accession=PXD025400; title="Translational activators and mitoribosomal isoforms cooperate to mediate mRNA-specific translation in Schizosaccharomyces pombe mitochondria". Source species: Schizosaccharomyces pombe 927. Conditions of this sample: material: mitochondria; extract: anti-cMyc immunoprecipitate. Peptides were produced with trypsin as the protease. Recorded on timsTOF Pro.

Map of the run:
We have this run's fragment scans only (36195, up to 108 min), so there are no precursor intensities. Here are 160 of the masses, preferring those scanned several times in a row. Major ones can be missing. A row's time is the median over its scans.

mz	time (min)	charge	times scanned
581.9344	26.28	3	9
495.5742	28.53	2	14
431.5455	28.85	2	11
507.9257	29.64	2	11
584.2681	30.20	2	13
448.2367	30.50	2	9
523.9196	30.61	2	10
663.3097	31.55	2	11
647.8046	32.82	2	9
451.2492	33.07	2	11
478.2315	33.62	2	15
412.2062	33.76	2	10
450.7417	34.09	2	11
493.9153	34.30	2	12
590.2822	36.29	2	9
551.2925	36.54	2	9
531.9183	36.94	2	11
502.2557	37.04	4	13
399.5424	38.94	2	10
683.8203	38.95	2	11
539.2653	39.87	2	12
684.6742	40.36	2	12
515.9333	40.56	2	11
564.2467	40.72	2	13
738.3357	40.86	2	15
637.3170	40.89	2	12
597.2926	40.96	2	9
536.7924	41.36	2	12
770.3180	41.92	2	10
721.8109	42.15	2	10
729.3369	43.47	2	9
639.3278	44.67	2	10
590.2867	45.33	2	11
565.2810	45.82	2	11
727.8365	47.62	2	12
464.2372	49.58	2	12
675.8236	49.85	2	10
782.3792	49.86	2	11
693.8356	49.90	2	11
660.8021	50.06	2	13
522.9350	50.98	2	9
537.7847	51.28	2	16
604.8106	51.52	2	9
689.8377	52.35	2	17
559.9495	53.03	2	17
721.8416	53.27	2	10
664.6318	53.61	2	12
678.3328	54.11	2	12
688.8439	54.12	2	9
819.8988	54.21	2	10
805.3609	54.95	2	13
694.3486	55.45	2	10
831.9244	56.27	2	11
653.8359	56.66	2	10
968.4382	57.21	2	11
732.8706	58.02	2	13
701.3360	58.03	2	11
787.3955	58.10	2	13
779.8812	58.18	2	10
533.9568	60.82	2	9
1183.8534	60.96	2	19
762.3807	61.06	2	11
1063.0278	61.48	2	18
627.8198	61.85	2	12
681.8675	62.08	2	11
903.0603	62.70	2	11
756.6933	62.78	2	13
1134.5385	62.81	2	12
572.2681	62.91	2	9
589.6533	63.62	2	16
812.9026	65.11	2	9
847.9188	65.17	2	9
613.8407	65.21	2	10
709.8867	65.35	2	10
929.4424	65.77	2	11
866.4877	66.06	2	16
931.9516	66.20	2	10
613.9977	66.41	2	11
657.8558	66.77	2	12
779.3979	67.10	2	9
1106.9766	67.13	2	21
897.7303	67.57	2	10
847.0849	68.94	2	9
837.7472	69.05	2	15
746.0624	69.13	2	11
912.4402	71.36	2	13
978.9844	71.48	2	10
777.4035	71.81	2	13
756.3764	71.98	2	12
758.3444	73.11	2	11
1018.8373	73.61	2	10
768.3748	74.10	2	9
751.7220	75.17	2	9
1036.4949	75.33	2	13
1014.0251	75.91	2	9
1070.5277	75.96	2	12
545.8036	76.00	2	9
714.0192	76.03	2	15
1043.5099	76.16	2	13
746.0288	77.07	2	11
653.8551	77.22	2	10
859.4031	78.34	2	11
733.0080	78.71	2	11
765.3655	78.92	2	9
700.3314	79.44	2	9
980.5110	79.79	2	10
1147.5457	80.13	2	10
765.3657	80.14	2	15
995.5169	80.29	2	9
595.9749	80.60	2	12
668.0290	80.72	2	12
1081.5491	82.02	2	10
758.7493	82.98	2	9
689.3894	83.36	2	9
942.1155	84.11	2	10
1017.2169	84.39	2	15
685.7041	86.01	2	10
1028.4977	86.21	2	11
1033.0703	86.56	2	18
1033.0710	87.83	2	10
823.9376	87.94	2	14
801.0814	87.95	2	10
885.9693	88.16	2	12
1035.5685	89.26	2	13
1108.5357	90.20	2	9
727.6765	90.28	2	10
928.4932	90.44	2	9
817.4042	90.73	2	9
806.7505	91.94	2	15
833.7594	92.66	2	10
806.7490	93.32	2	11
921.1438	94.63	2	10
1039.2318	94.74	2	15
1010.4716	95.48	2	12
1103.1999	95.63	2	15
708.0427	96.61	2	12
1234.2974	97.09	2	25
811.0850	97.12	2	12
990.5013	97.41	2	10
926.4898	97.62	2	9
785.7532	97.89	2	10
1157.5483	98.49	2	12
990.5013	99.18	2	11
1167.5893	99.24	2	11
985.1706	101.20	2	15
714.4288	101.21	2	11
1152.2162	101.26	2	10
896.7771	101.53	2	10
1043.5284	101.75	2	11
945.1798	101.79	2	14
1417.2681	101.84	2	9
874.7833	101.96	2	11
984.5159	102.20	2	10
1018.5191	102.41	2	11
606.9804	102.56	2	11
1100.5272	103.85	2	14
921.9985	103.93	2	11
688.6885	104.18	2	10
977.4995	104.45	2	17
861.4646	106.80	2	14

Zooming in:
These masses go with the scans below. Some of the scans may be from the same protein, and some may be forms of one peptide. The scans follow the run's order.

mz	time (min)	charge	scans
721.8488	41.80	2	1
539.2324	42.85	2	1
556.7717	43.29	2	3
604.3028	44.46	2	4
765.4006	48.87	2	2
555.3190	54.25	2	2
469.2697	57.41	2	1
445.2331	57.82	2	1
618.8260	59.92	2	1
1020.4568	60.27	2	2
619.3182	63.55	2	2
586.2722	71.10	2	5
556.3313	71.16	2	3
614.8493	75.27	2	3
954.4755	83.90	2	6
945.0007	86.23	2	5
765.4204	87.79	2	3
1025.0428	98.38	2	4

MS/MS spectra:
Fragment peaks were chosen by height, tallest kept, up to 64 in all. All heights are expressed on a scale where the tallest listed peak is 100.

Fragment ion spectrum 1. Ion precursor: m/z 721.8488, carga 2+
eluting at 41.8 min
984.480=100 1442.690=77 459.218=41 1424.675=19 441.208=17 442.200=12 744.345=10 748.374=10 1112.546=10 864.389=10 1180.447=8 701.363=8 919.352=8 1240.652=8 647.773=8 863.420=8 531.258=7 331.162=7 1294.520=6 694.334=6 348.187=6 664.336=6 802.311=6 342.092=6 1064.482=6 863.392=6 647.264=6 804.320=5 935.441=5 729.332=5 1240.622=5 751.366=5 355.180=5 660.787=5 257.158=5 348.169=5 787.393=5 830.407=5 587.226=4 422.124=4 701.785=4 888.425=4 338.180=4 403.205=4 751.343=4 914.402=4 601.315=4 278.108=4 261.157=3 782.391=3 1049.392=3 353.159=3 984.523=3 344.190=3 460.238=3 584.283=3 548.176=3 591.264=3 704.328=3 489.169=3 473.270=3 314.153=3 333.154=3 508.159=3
Leading candidate: DSKQPGESYIYR [confident]
Protein: Long-chain-fatty-acid--CoA ligase 2 (lcf2, Q9P7D7)
Ions assigned: 338.180 y2 | 701.363 y5 | 830.407 y6 | 984.480 y8 | 1112.546 y9 | 1240.622 y10 | 664.336 y11^2+ | 331.162 b3 | 459.218 b4 | 441.208 b4-H2O | 442.200 b4-NH3 | 1442.690 precursor

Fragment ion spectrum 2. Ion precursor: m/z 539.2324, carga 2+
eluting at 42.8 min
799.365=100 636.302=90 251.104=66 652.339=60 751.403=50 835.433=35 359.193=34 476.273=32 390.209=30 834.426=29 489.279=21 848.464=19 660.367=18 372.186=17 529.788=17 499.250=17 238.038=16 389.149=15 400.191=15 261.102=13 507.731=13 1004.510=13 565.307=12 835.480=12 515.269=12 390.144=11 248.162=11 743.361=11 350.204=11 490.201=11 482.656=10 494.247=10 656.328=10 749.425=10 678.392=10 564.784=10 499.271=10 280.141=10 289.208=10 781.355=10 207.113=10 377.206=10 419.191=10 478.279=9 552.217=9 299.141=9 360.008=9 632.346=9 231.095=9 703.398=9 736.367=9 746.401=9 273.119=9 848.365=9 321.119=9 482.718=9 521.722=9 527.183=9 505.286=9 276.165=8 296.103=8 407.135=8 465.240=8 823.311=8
Leading candidate: DYYC(+57.02)VETK [confident]
Protein: Long-chain-fatty-acid--CoA ligase 2 (lcf2, Q9P7D7)
Ions assigned: 248.162 y2 | 377.206 y3 | 476.273 y4 | 636.302 y5 | 799.365 y6 | 400.191 y6^2+ | 359.193 y3-H2O | 781.355 y6-H2O | 251.104 a2 | 389.149 internal-C(+57.02)VE | 490.201 internal-C(+57.02)VET | 552.217 internal-YC(+57.02)VE

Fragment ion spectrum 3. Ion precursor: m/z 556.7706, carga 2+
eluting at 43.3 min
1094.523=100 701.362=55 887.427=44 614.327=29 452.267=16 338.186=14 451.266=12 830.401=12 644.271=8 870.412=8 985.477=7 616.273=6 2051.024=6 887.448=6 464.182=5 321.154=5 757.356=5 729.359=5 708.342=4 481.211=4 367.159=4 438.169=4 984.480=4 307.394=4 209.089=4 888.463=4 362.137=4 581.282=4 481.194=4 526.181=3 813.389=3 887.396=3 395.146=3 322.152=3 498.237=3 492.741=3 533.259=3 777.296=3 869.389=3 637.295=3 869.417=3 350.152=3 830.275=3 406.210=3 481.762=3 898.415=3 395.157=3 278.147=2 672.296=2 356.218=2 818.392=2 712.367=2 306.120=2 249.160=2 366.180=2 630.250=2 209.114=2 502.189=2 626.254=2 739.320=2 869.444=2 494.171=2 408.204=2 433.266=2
Against scan 1, the neutral mass is about 330.16 Da lighter. The peaks in common include scan 1's y2, y5, y6 and y8.
Leading candidate: QPGESYIYR [confident]
Protein: Long-chain-fatty-acid--CoA ligase 2 (lcf2, Q9P7D7)
Ions assigned: 338.186 y2 | 451.266 y3 | 614.327 y4 | 701.362 y5 | 830.401 y6 | 887.427 y7 | 984.480 y8 | 492.741 y8^2+ | 321.154 y2-NH3 | 813.389 y6-NH3 | 869.417 y7-H2O | 870.412 y7-NH3 | 209.089 b2-NH3 | 395.157 b4-NH3 | 481.211 b5-H2O | 644.271 b6-H2O | 757.356 b7-H2O

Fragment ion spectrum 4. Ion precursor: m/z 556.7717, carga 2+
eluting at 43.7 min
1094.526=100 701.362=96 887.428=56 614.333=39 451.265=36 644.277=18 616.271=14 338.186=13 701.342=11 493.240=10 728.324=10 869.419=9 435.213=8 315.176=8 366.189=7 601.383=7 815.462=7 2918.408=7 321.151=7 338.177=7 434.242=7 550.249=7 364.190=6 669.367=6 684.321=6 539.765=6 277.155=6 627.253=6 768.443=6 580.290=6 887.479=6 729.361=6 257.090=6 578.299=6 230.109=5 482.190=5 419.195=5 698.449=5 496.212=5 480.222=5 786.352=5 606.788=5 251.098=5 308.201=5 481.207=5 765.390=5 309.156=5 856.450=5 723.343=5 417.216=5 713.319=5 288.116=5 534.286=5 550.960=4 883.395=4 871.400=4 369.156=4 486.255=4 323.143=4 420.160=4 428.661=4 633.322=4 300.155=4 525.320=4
Same precursor as scan 3 and at about the same time. Recurring here: scan 3's y2, y3, y4, y5 and y7.
Leading candidate: QPGESYIYR [confident]
Protein: Long-chain-fatty-acid--CoA ligase 2 (lcf2, Q9P7D7)
Ions assigned: 338.186 y2 | 451.265 y3 | 614.333 y4 | 701.362 y5 | 887.428 y7 | 321.151 y2-NH3 | 434.242 y3-NH3 | 869.419 y7-H2O | 435.213 y7-H2O^2+ | 481.207 b5-H2O | 482.190 b5-NH3 | 644.277 b6-H2O | 277.155 internal-YI | 364.190 internal-SYI

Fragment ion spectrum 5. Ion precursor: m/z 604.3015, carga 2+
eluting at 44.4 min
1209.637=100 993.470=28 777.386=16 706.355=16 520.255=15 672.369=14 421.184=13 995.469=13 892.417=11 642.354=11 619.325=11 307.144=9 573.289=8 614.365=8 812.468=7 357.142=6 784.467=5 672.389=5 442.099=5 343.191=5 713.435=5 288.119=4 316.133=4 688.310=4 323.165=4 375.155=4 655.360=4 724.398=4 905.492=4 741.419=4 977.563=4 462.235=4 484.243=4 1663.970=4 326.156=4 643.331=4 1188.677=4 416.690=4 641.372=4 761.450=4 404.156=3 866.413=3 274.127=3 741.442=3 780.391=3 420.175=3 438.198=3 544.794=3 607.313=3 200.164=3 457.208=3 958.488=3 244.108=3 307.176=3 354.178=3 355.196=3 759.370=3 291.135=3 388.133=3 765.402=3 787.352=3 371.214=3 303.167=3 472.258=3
Leading candidate: TLTDASVVNC(+57.02)K [confident]
Protein: Long-chain-fatty-acid--CoA ligase 2 (lcf2, Q9P7D7)
Ions assigned: 307.144 y2 | 421.184 y3 | 520.255 y4 | 619.325 y5 | 706.355 y6 | 777.386 y7 | 892.417 y8 | 993.470 y9 | 404.156 y3-NH3 | 759.370 y7-H2O | 438.198 y8-NH3^2+ | 484.243 b5-H2O | 288.119 internal-TDA

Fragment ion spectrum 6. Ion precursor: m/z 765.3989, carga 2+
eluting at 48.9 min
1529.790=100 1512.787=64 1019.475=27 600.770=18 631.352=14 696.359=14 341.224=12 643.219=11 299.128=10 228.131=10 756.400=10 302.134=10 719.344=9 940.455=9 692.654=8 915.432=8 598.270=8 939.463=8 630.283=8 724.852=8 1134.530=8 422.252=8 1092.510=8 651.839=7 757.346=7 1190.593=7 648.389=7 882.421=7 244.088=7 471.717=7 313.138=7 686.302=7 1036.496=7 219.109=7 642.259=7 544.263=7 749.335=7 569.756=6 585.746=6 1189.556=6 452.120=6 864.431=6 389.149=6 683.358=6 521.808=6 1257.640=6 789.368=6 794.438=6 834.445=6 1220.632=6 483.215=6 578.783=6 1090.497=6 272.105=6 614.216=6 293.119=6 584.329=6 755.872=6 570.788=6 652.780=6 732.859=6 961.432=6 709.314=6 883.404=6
Leading candidate: QVIVAHYSDEIQK [confident]
Protein: Long-chain-fatty-acid--CoA ligase 2 (lcf2, Q9P7D7)
Ions assigned: 719.344 y6 | 882.421 y7 | 1019.475 y8 | 1090.497 y9 | 651.839 y11^2+ | 228.131 b2 | 341.224 b3 | 648.389 b6 | 631.352 b6-NH3 | 756.400 precursor-H2O^2+ | 1529.790 precursor

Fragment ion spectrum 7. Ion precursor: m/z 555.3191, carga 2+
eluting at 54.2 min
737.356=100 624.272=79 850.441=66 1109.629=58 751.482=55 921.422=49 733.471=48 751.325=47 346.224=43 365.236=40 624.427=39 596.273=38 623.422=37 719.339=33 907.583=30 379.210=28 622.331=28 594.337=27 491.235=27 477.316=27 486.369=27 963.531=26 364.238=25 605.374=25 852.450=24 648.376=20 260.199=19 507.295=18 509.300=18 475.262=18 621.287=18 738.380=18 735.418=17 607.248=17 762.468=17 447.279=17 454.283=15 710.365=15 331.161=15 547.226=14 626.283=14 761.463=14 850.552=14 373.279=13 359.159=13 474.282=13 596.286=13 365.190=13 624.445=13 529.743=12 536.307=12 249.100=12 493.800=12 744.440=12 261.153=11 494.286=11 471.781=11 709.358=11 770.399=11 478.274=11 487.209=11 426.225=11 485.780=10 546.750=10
Leading candidate: DSGVQHLILK [confident]
Protein: Long-chain-fatty-acid--CoA ligase 2 (lcf2, Q9P7D7)
Ions assigned: 260.199 y2 | 373.279 y3 | 486.369 y4 | 623.422 y5 | 751.482 y6 | 850.552 y7 | 907.583 y8 | 454.283 y8^2+ | 359.159 b4 | 487.209 b5 | 624.272 b6 | 737.356 b7 | 850.441 b8 | 963.531 b9 | 607.248 b6-NH3 | 719.339 b7-H2O | 331.161 a4 | 709.358 a7 | 1109.629 precursor | 379.210 internal-QHL | 477.316 internal-HLIL | 478.274 internal-VQHL

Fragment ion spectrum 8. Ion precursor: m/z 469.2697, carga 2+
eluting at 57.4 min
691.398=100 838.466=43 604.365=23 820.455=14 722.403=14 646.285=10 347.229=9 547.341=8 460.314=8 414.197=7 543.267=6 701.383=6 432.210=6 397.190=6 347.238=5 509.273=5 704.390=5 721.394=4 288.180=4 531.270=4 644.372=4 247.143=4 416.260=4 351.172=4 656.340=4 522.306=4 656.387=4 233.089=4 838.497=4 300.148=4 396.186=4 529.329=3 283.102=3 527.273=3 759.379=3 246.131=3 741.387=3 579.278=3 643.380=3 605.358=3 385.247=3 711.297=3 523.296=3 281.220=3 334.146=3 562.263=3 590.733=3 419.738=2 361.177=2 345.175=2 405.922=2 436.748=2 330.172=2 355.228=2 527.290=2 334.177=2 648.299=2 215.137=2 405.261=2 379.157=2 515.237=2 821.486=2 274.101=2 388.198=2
Leading candidate: VFSGSLSLK [confident]
Protein: Long-chain-fatty-acid--CoA ligase 2 (lcf2, Q9P7D7)
Ions assigned: 347.229 y3 | 460.314 y4 | 547.341 y5 | 604.365 y6 | 691.398 y7 | 838.466 y8 | 419.738 y8^2+ | 247.143 b2 | 334.177 b3 | 529.329 y5-H2O | 820.455 y8-H2O | 345.175 internal-SGSL

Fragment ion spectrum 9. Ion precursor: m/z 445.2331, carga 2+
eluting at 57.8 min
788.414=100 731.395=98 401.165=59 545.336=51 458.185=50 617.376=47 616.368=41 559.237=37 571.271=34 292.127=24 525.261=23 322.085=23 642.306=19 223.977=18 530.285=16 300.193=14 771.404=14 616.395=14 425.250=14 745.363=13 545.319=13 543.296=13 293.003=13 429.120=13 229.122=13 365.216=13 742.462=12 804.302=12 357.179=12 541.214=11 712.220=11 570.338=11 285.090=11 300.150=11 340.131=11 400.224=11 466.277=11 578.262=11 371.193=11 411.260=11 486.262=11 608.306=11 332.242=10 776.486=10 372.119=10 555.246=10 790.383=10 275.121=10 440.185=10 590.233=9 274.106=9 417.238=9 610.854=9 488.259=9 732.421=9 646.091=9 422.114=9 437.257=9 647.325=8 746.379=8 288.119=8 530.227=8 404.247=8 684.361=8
Leading candidate: TGDVGEIAK [probable]
Protein: Long-chain-fatty-acid--CoA ligase 2 (lcf2, Q9P7D7)
Ions assigned: 616.368 y6 | 731.395 y7 | 788.414 y8 | 274.106 b3 | 559.237 b6 | 371.193 internal-GEIA | 401.165 internal-DVGE

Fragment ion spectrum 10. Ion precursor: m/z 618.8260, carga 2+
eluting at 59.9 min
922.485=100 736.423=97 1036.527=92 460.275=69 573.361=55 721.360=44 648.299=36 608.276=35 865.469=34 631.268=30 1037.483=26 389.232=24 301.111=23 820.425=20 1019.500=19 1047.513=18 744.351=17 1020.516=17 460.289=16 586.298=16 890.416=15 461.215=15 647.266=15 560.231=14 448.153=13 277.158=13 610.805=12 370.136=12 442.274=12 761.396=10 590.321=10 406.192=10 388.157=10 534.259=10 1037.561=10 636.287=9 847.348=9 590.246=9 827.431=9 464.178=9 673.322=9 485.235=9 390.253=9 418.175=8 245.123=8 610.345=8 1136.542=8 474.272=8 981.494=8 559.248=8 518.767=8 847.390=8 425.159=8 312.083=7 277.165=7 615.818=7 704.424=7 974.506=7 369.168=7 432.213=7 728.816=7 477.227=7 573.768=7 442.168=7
Leading candidate: SLNGEYIALEK [confident]
Protein: Long-chain-fatty-acid--CoA ligase 2 (lcf2, Q9P7D7)
Ions assigned: 460.275 y4 | 573.361 y5 | 736.423 y6 | 865.469 y7 | 922.485 y8 | 1036.527 y9 | 518.767 y9^2+ | 1019.500 y9-NH3 | 647.266 b6-NH3 | 301.111 internal-NGE | 464.178 internal-NGEY

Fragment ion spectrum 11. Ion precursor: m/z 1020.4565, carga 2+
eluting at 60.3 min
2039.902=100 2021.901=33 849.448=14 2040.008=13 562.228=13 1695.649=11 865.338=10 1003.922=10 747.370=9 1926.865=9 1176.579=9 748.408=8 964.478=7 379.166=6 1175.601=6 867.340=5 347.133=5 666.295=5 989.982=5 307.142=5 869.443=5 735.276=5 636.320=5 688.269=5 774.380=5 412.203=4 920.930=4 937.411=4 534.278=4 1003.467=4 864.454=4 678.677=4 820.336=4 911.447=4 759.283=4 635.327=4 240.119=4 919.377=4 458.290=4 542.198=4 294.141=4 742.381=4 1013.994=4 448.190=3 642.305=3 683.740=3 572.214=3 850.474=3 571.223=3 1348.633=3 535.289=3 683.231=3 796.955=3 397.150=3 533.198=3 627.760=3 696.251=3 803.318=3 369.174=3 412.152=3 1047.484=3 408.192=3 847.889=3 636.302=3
Leading candidate: NSGSSFNGNPNDTLTNLC(+57.02)K [probable]
Protein: Long-chain-fatty-acid--CoA ligase 2 (lcf2, Q9P7D7)
Ions assigned: 307.142 y2 | 534.278 y4 | 635.327 y5 | 748.408 y6 | 849.448 y7 | 964.478 y8 | 847.889 y15^2+ | 865.338 b9 | 636.302 y11-H2O^2+ | 562.228 b6-H2O | 2039.902 precursor

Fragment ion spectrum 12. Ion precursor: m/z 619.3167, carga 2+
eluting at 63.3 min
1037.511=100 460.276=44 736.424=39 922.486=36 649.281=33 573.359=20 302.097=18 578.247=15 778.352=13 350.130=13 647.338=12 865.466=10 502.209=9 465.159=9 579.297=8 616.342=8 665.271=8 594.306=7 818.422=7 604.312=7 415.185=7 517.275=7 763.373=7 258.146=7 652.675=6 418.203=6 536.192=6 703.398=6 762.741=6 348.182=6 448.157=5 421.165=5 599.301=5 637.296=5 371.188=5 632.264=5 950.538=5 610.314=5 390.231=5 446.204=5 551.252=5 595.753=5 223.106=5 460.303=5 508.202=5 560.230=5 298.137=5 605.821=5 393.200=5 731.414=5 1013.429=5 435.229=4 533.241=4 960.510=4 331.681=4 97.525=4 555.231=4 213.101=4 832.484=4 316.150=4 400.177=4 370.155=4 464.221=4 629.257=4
Compared with scan 10, the neutral mass is about 0.98 Da heavier. The peaks in common include that scan's y4, y5, y6, y7 and y8. Moved by the same mass: that scan's y9 to 1037.511.
Leading candidate: SLN(+0.98)GEYIALEK [confident]
Protein: Long-chain-fatty-acid--CoA ligase 2 (lcf2, Q9P7D7)
Ions assigned: 460.276 y4 | 573.359 y5 | 736.424 y6 | 865.466 y7 | 922.486 y8 | 1037.511 y9 | 316.150 b3 | 502.209 b5 | 665.271 b6 | 778.352 b7 | 258.146 y2-H2O | 298.137 b3-H2O | 610.314 precursor-H2O^2+ | 302.097 internal-N(+0.98)GE | 465.159 internal-N(+0.98)GEY

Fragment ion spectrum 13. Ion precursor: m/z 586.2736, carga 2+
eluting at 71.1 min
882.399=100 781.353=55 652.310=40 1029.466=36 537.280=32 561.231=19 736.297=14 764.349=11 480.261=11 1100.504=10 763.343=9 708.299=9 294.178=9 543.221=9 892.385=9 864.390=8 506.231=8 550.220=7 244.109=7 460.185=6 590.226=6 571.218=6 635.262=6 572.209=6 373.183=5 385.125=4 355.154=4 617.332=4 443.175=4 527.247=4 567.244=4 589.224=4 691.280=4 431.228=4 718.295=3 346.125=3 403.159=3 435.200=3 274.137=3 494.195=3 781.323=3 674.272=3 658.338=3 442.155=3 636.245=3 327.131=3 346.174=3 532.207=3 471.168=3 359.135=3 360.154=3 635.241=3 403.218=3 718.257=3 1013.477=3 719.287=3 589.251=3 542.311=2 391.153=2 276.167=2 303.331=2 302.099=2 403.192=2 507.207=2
Leading candidate: AAFTEDGWFK [confident]
Protein: Long-chain-fatty-acid--CoA ligase 2 (lcf2, Q9P7D7)
Ions assigned: 294.178 y2 | 480.261 y3 | 537.280 y4 | 652.310 y5 | 781.353 y6 | 882.399 y7 | 1029.466 y8 | 1100.504 y9 | 635.262 b6 | 763.343 y6-H2O | 864.390 y7-H2O | 506.231 y8-H2O^2+ | 373.183 b4-H2O | 674.272 b7-H2O | 244.109 internal-GW | 302.099 internal-EDG | 346.125 internal-TED | 359.135 internal-DGW

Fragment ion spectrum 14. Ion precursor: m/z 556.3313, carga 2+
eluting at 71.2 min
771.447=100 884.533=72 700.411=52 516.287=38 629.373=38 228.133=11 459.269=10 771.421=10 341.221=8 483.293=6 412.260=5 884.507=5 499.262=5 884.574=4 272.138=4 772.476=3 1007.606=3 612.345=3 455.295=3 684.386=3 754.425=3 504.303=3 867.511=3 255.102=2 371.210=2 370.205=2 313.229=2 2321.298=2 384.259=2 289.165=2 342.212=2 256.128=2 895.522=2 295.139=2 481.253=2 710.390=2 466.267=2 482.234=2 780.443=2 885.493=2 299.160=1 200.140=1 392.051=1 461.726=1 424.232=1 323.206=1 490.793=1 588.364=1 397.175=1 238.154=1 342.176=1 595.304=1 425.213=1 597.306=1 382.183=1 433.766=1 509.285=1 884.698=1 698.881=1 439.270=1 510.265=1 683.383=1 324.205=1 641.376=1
Leading candidate: NIIAALGGINR [confident]
Protein: Long-chain-fatty-acid--CoA ligase 2 (lcf2, Q9P7D7)
Ions assigned: 289.165 y2 | 459.269 y4 | 516.287 y5 | 629.373 y6 | 700.411 y7 | 771.447 y8 | 884.533 y9 | 228.133 b2 | 341.221 b3 | 412.260 b4 | 483.293 b5 | 272.138 y2-NH3 | 499.262 y5-NH3 | 612.345 y6-NH3 | 683.383 y7-NH3 | 754.425 y8-NH3 | 867.511 y9-NH3 | 490.793 y10-NH3^2+ | 323.206 b3-H2O | 466.267 b5-NH3 | 200.140 a2 | 313.229 a3 | 384.259 a4 | 455.295 a5 | 342.176 internal-GGIN

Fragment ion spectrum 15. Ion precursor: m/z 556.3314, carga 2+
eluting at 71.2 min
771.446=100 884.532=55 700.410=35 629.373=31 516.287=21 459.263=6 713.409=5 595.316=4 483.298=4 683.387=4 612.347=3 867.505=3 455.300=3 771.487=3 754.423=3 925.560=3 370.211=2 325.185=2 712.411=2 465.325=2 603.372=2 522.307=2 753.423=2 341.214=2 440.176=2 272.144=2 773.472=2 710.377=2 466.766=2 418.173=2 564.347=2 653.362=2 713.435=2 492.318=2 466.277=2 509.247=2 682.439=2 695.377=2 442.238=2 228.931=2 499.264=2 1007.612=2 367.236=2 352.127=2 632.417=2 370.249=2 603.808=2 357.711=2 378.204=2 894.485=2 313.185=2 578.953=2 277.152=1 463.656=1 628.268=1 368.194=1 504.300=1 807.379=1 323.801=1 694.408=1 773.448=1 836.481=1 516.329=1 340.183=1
The same precursor as scan 14 and at about the same time. The peaks in common include scan 14's b3, b5, y4, y5, y6, y7, y8 and y9.
Leading candidate: NIIAALGGINR [confident]
Protein: Long-chain-fatty-acid--CoA ligase 2 (lcf2, Q9P7D7)
Ions assigned: 459.263 y4 | 516.287 y5 | 629.373 y6 | 700.410 y7 | 771.446 y8 | 884.532 y9 | 341.214 b3 | 483.298 b5 | 442.238 y4-NH3 | 499.264 y5-NH3 | 612.347 y6-NH3 | 683.387 y7-NH3 | 754.423 y8-NH3 | 867.505 y9-NH3 | 455.300 a5 | 313.185 internal-AALG

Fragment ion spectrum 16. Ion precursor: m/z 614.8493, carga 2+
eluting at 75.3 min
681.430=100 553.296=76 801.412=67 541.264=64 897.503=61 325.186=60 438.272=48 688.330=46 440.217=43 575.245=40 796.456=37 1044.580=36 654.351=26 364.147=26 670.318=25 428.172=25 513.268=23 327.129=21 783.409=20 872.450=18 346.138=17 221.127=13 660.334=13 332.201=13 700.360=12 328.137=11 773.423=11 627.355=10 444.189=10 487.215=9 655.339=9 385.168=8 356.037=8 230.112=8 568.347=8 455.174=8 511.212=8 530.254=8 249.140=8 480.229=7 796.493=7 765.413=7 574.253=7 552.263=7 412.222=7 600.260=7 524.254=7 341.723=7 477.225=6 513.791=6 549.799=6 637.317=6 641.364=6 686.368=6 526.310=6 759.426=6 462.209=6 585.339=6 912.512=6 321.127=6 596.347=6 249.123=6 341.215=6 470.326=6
Leading candidate: AIFTDPNLIPK [confident]
Protein: Long-chain-fatty-acid--CoA ligase 2 (lcf2, Q9P7D7)
Ions assigned: 470.326 y4 | 681.430 y6 | 341.215 y6^2+ | 796.456 y7 | 897.503 y8 | 1044.580 y9 | 332.201 b3 | 872.450 b8 | 513.791 y9-H2O^2+ | 530.254 b5-H2O | 325.186 internal-PNL | 327.129 internal-DPN | 346.138 internal-FTD-H2O | 364.147 internal-FTD | 438.272 internal-PNLI | 440.217 internal-DPNL

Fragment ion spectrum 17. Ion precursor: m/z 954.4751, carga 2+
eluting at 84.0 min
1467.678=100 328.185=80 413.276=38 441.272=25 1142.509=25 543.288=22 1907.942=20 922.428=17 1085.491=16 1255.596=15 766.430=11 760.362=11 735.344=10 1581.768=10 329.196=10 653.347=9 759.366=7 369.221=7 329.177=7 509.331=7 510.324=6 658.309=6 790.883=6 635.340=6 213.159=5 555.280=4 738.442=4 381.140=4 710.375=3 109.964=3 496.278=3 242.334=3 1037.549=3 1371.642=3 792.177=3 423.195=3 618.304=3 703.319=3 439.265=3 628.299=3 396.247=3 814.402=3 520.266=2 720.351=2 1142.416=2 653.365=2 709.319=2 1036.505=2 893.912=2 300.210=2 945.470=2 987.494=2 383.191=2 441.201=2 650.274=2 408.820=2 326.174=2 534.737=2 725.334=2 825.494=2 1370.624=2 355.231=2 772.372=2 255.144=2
Leading candidate: LVDIPDLGYYTDSSPPR [confident]
Protein: Long-chain-fatty-acid--CoA ligase 2 (lcf2, Q9P7D7)
Ions assigned: 369.221 y3 | 543.288 y5 | 658.309 y6 | 759.366 y7 | 922.428 y8 | 1085.491 y9 | 1142.509 y10 | 1255.596 y11 | 628.299 y11^2+ | 1370.624 y12 | 1467.678 y13 | 790.883 y14^2+ | 213.159 b2 | 328.185 b3 | 441.272 b4 | 653.347 b6 | 766.430 b7 | 255.144 y2-NH3 | 534.737 y9-NH3^2+ | 725.334 y13-H2O^2+ | 635.340 b6-H2O | 413.276 a4 | 738.442 a7 | 945.470 precursor-H2O^2+ | 1907.942 precursor | 383.191 internal-PDLG | 441.201 internal-DIPD | 709.319 internal-PDLGYY

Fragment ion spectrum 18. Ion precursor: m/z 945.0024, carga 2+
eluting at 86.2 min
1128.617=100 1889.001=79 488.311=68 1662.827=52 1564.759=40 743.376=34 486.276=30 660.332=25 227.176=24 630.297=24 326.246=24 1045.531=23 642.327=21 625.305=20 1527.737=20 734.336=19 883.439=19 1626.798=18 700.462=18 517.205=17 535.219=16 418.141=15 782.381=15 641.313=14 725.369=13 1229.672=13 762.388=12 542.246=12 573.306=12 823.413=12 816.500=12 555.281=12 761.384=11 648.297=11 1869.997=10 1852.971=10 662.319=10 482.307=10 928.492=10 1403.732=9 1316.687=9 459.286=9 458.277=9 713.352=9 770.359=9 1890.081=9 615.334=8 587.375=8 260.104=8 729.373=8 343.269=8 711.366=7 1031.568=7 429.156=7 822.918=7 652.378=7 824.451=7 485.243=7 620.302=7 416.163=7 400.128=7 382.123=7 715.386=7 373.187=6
Leading candidate: LIVC(+57.02)SSTPSEDLVELVK [confident]
Protein: Long-chain-fatty-acid--CoA ligase 2 (lcf2, Q9P7D7)
Ions assigned: 488.311 y4 | 587.375 y5 | 700.462 y6 | 1031.568 y9 | 1128.617 y10 | 1229.672 y11 | 615.334 y11^2+ | 1316.687 y12 | 1403.732 y13 | 782.381 y14^2+ | 1662.827 y15 | 227.176 b2 | 326.246 b3 | 486.276 b4 | 573.306 b5 | 660.332 b6 | 761.384 b7 | 822.918 y15-H2O^2+ | 823.413 y15-NH3^2+ | 642.327 b6-H2O | 743.376 b7-H2O | 458.277 a4 | 1889.001 precursor | 542.246 internal-PSEDL | 641.313 internal-PSEDLV

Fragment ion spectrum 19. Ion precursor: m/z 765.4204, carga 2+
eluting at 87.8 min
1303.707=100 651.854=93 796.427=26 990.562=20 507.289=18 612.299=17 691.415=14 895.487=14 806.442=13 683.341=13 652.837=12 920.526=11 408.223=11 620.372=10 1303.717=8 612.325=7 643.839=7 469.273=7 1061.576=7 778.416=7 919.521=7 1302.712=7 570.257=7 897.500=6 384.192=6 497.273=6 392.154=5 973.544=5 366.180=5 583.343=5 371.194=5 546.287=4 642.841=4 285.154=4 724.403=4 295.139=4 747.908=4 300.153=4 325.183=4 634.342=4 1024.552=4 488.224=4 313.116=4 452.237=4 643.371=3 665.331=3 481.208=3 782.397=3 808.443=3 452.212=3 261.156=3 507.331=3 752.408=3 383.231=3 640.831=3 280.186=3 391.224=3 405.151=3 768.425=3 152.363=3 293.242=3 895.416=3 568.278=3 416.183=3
Leading candidate: NLPGSAALDAIVFNK [confident]
Protein: Long-chain-fatty-acid--CoA ligase 2 (lcf2, Q9P7D7)
Ions assigned: 261.156 y2 | 408.223 y3 | 507.289 y4 | 620.372 y5 | 691.415 y6 | 806.442 y7 | 919.521 y8 | 990.562 y9 | 1302.712 y13 | 651.854 y13^2+ | 325.183 b3 | 724.403 b8 | 973.544 y9-NH3 | 642.841 y13-H2O^2+ | 452.212 b5-NH3 | 300.153 internal-ALD | 371.194 internal-AALD | 497.273 internal-PGSAAL | 1303.717 y13 13C

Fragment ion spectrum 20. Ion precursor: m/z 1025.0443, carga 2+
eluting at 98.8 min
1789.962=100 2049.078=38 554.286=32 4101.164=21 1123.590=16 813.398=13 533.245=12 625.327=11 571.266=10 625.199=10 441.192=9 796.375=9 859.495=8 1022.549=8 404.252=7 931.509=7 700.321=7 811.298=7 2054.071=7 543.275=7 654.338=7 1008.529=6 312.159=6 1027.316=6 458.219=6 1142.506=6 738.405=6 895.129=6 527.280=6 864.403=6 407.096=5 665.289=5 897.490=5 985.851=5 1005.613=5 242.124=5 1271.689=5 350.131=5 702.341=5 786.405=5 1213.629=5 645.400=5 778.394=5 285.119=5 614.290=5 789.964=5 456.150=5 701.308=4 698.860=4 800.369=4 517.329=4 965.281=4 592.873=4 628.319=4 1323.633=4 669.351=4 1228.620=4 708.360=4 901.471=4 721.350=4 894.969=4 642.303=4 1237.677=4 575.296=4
Leading candidate: STAPDVEIITYDNLLSLGK [confident]
Protein: Long-chain-fatty-acid--CoA ligase 2 (lcf2, Q9P7D7)
Ions assigned: 404.252 y4 | 517.329 y5 | 859.495 y8 | 1022.549 y9 | 1123.590 y10 | 1789.962 y16 | 571.266 b6 | 700.321 b7 | 813.398 b8 | 543.275 a6 | 2049.078 precursor

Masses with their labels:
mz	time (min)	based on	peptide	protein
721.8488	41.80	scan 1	DSKQPGESYIYR	lcf2
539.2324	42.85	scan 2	DYYC(+57.02)VETK	lcf2
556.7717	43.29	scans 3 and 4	QPGESYIYR	lcf2
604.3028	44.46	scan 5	TLTDASVVNC(+57.02)K	lcf2
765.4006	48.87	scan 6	QVIVAHYSDEIQK	lcf2
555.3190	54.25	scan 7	DSGVQHLILK	lcf2
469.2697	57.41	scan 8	VFSGSLSLK	lcf2
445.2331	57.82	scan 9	TGDVGEIAK	lcf2
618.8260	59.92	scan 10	SLNGEYIALEK	lcf2
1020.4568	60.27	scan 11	NSGSSFNGNPNDTLTNLC(+57.02)K	lcf2
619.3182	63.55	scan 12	SLN(+0.98)GEYIALEK	lcf2
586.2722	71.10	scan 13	AAFTEDGWFK	lcf2
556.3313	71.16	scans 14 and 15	NIIAALGGINR	lcf2
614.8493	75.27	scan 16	AIFTDPNLIPK	lcf2
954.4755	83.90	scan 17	LVDIPDLGYYTDSSPPR	lcf2
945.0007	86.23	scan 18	LIVC(+57.02)SSTPSEDLVELVK	lcf2
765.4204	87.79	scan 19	NLPGSAALDAIVFNK	lcf2
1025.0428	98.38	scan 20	STAPDVEIITYDNLLSLGK	lcf2

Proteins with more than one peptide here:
- Scans 1, 2, 3, 4, 5, 6, 7, 8, 9, 10, 11, 12, 13, 14, 15, 16, 17, 18, 19 and 20: 17 peptides of Long-chain-fatty-acid--CoA ligase 2 (lcf2, Q9P7D7). These scans cover residues 5-24, 175-185, 198-233, 269-279, 323-333, 372-380, 387-401, 474-490, 513-531, 547-557, 600-628 and 671-683 of its 689 residues.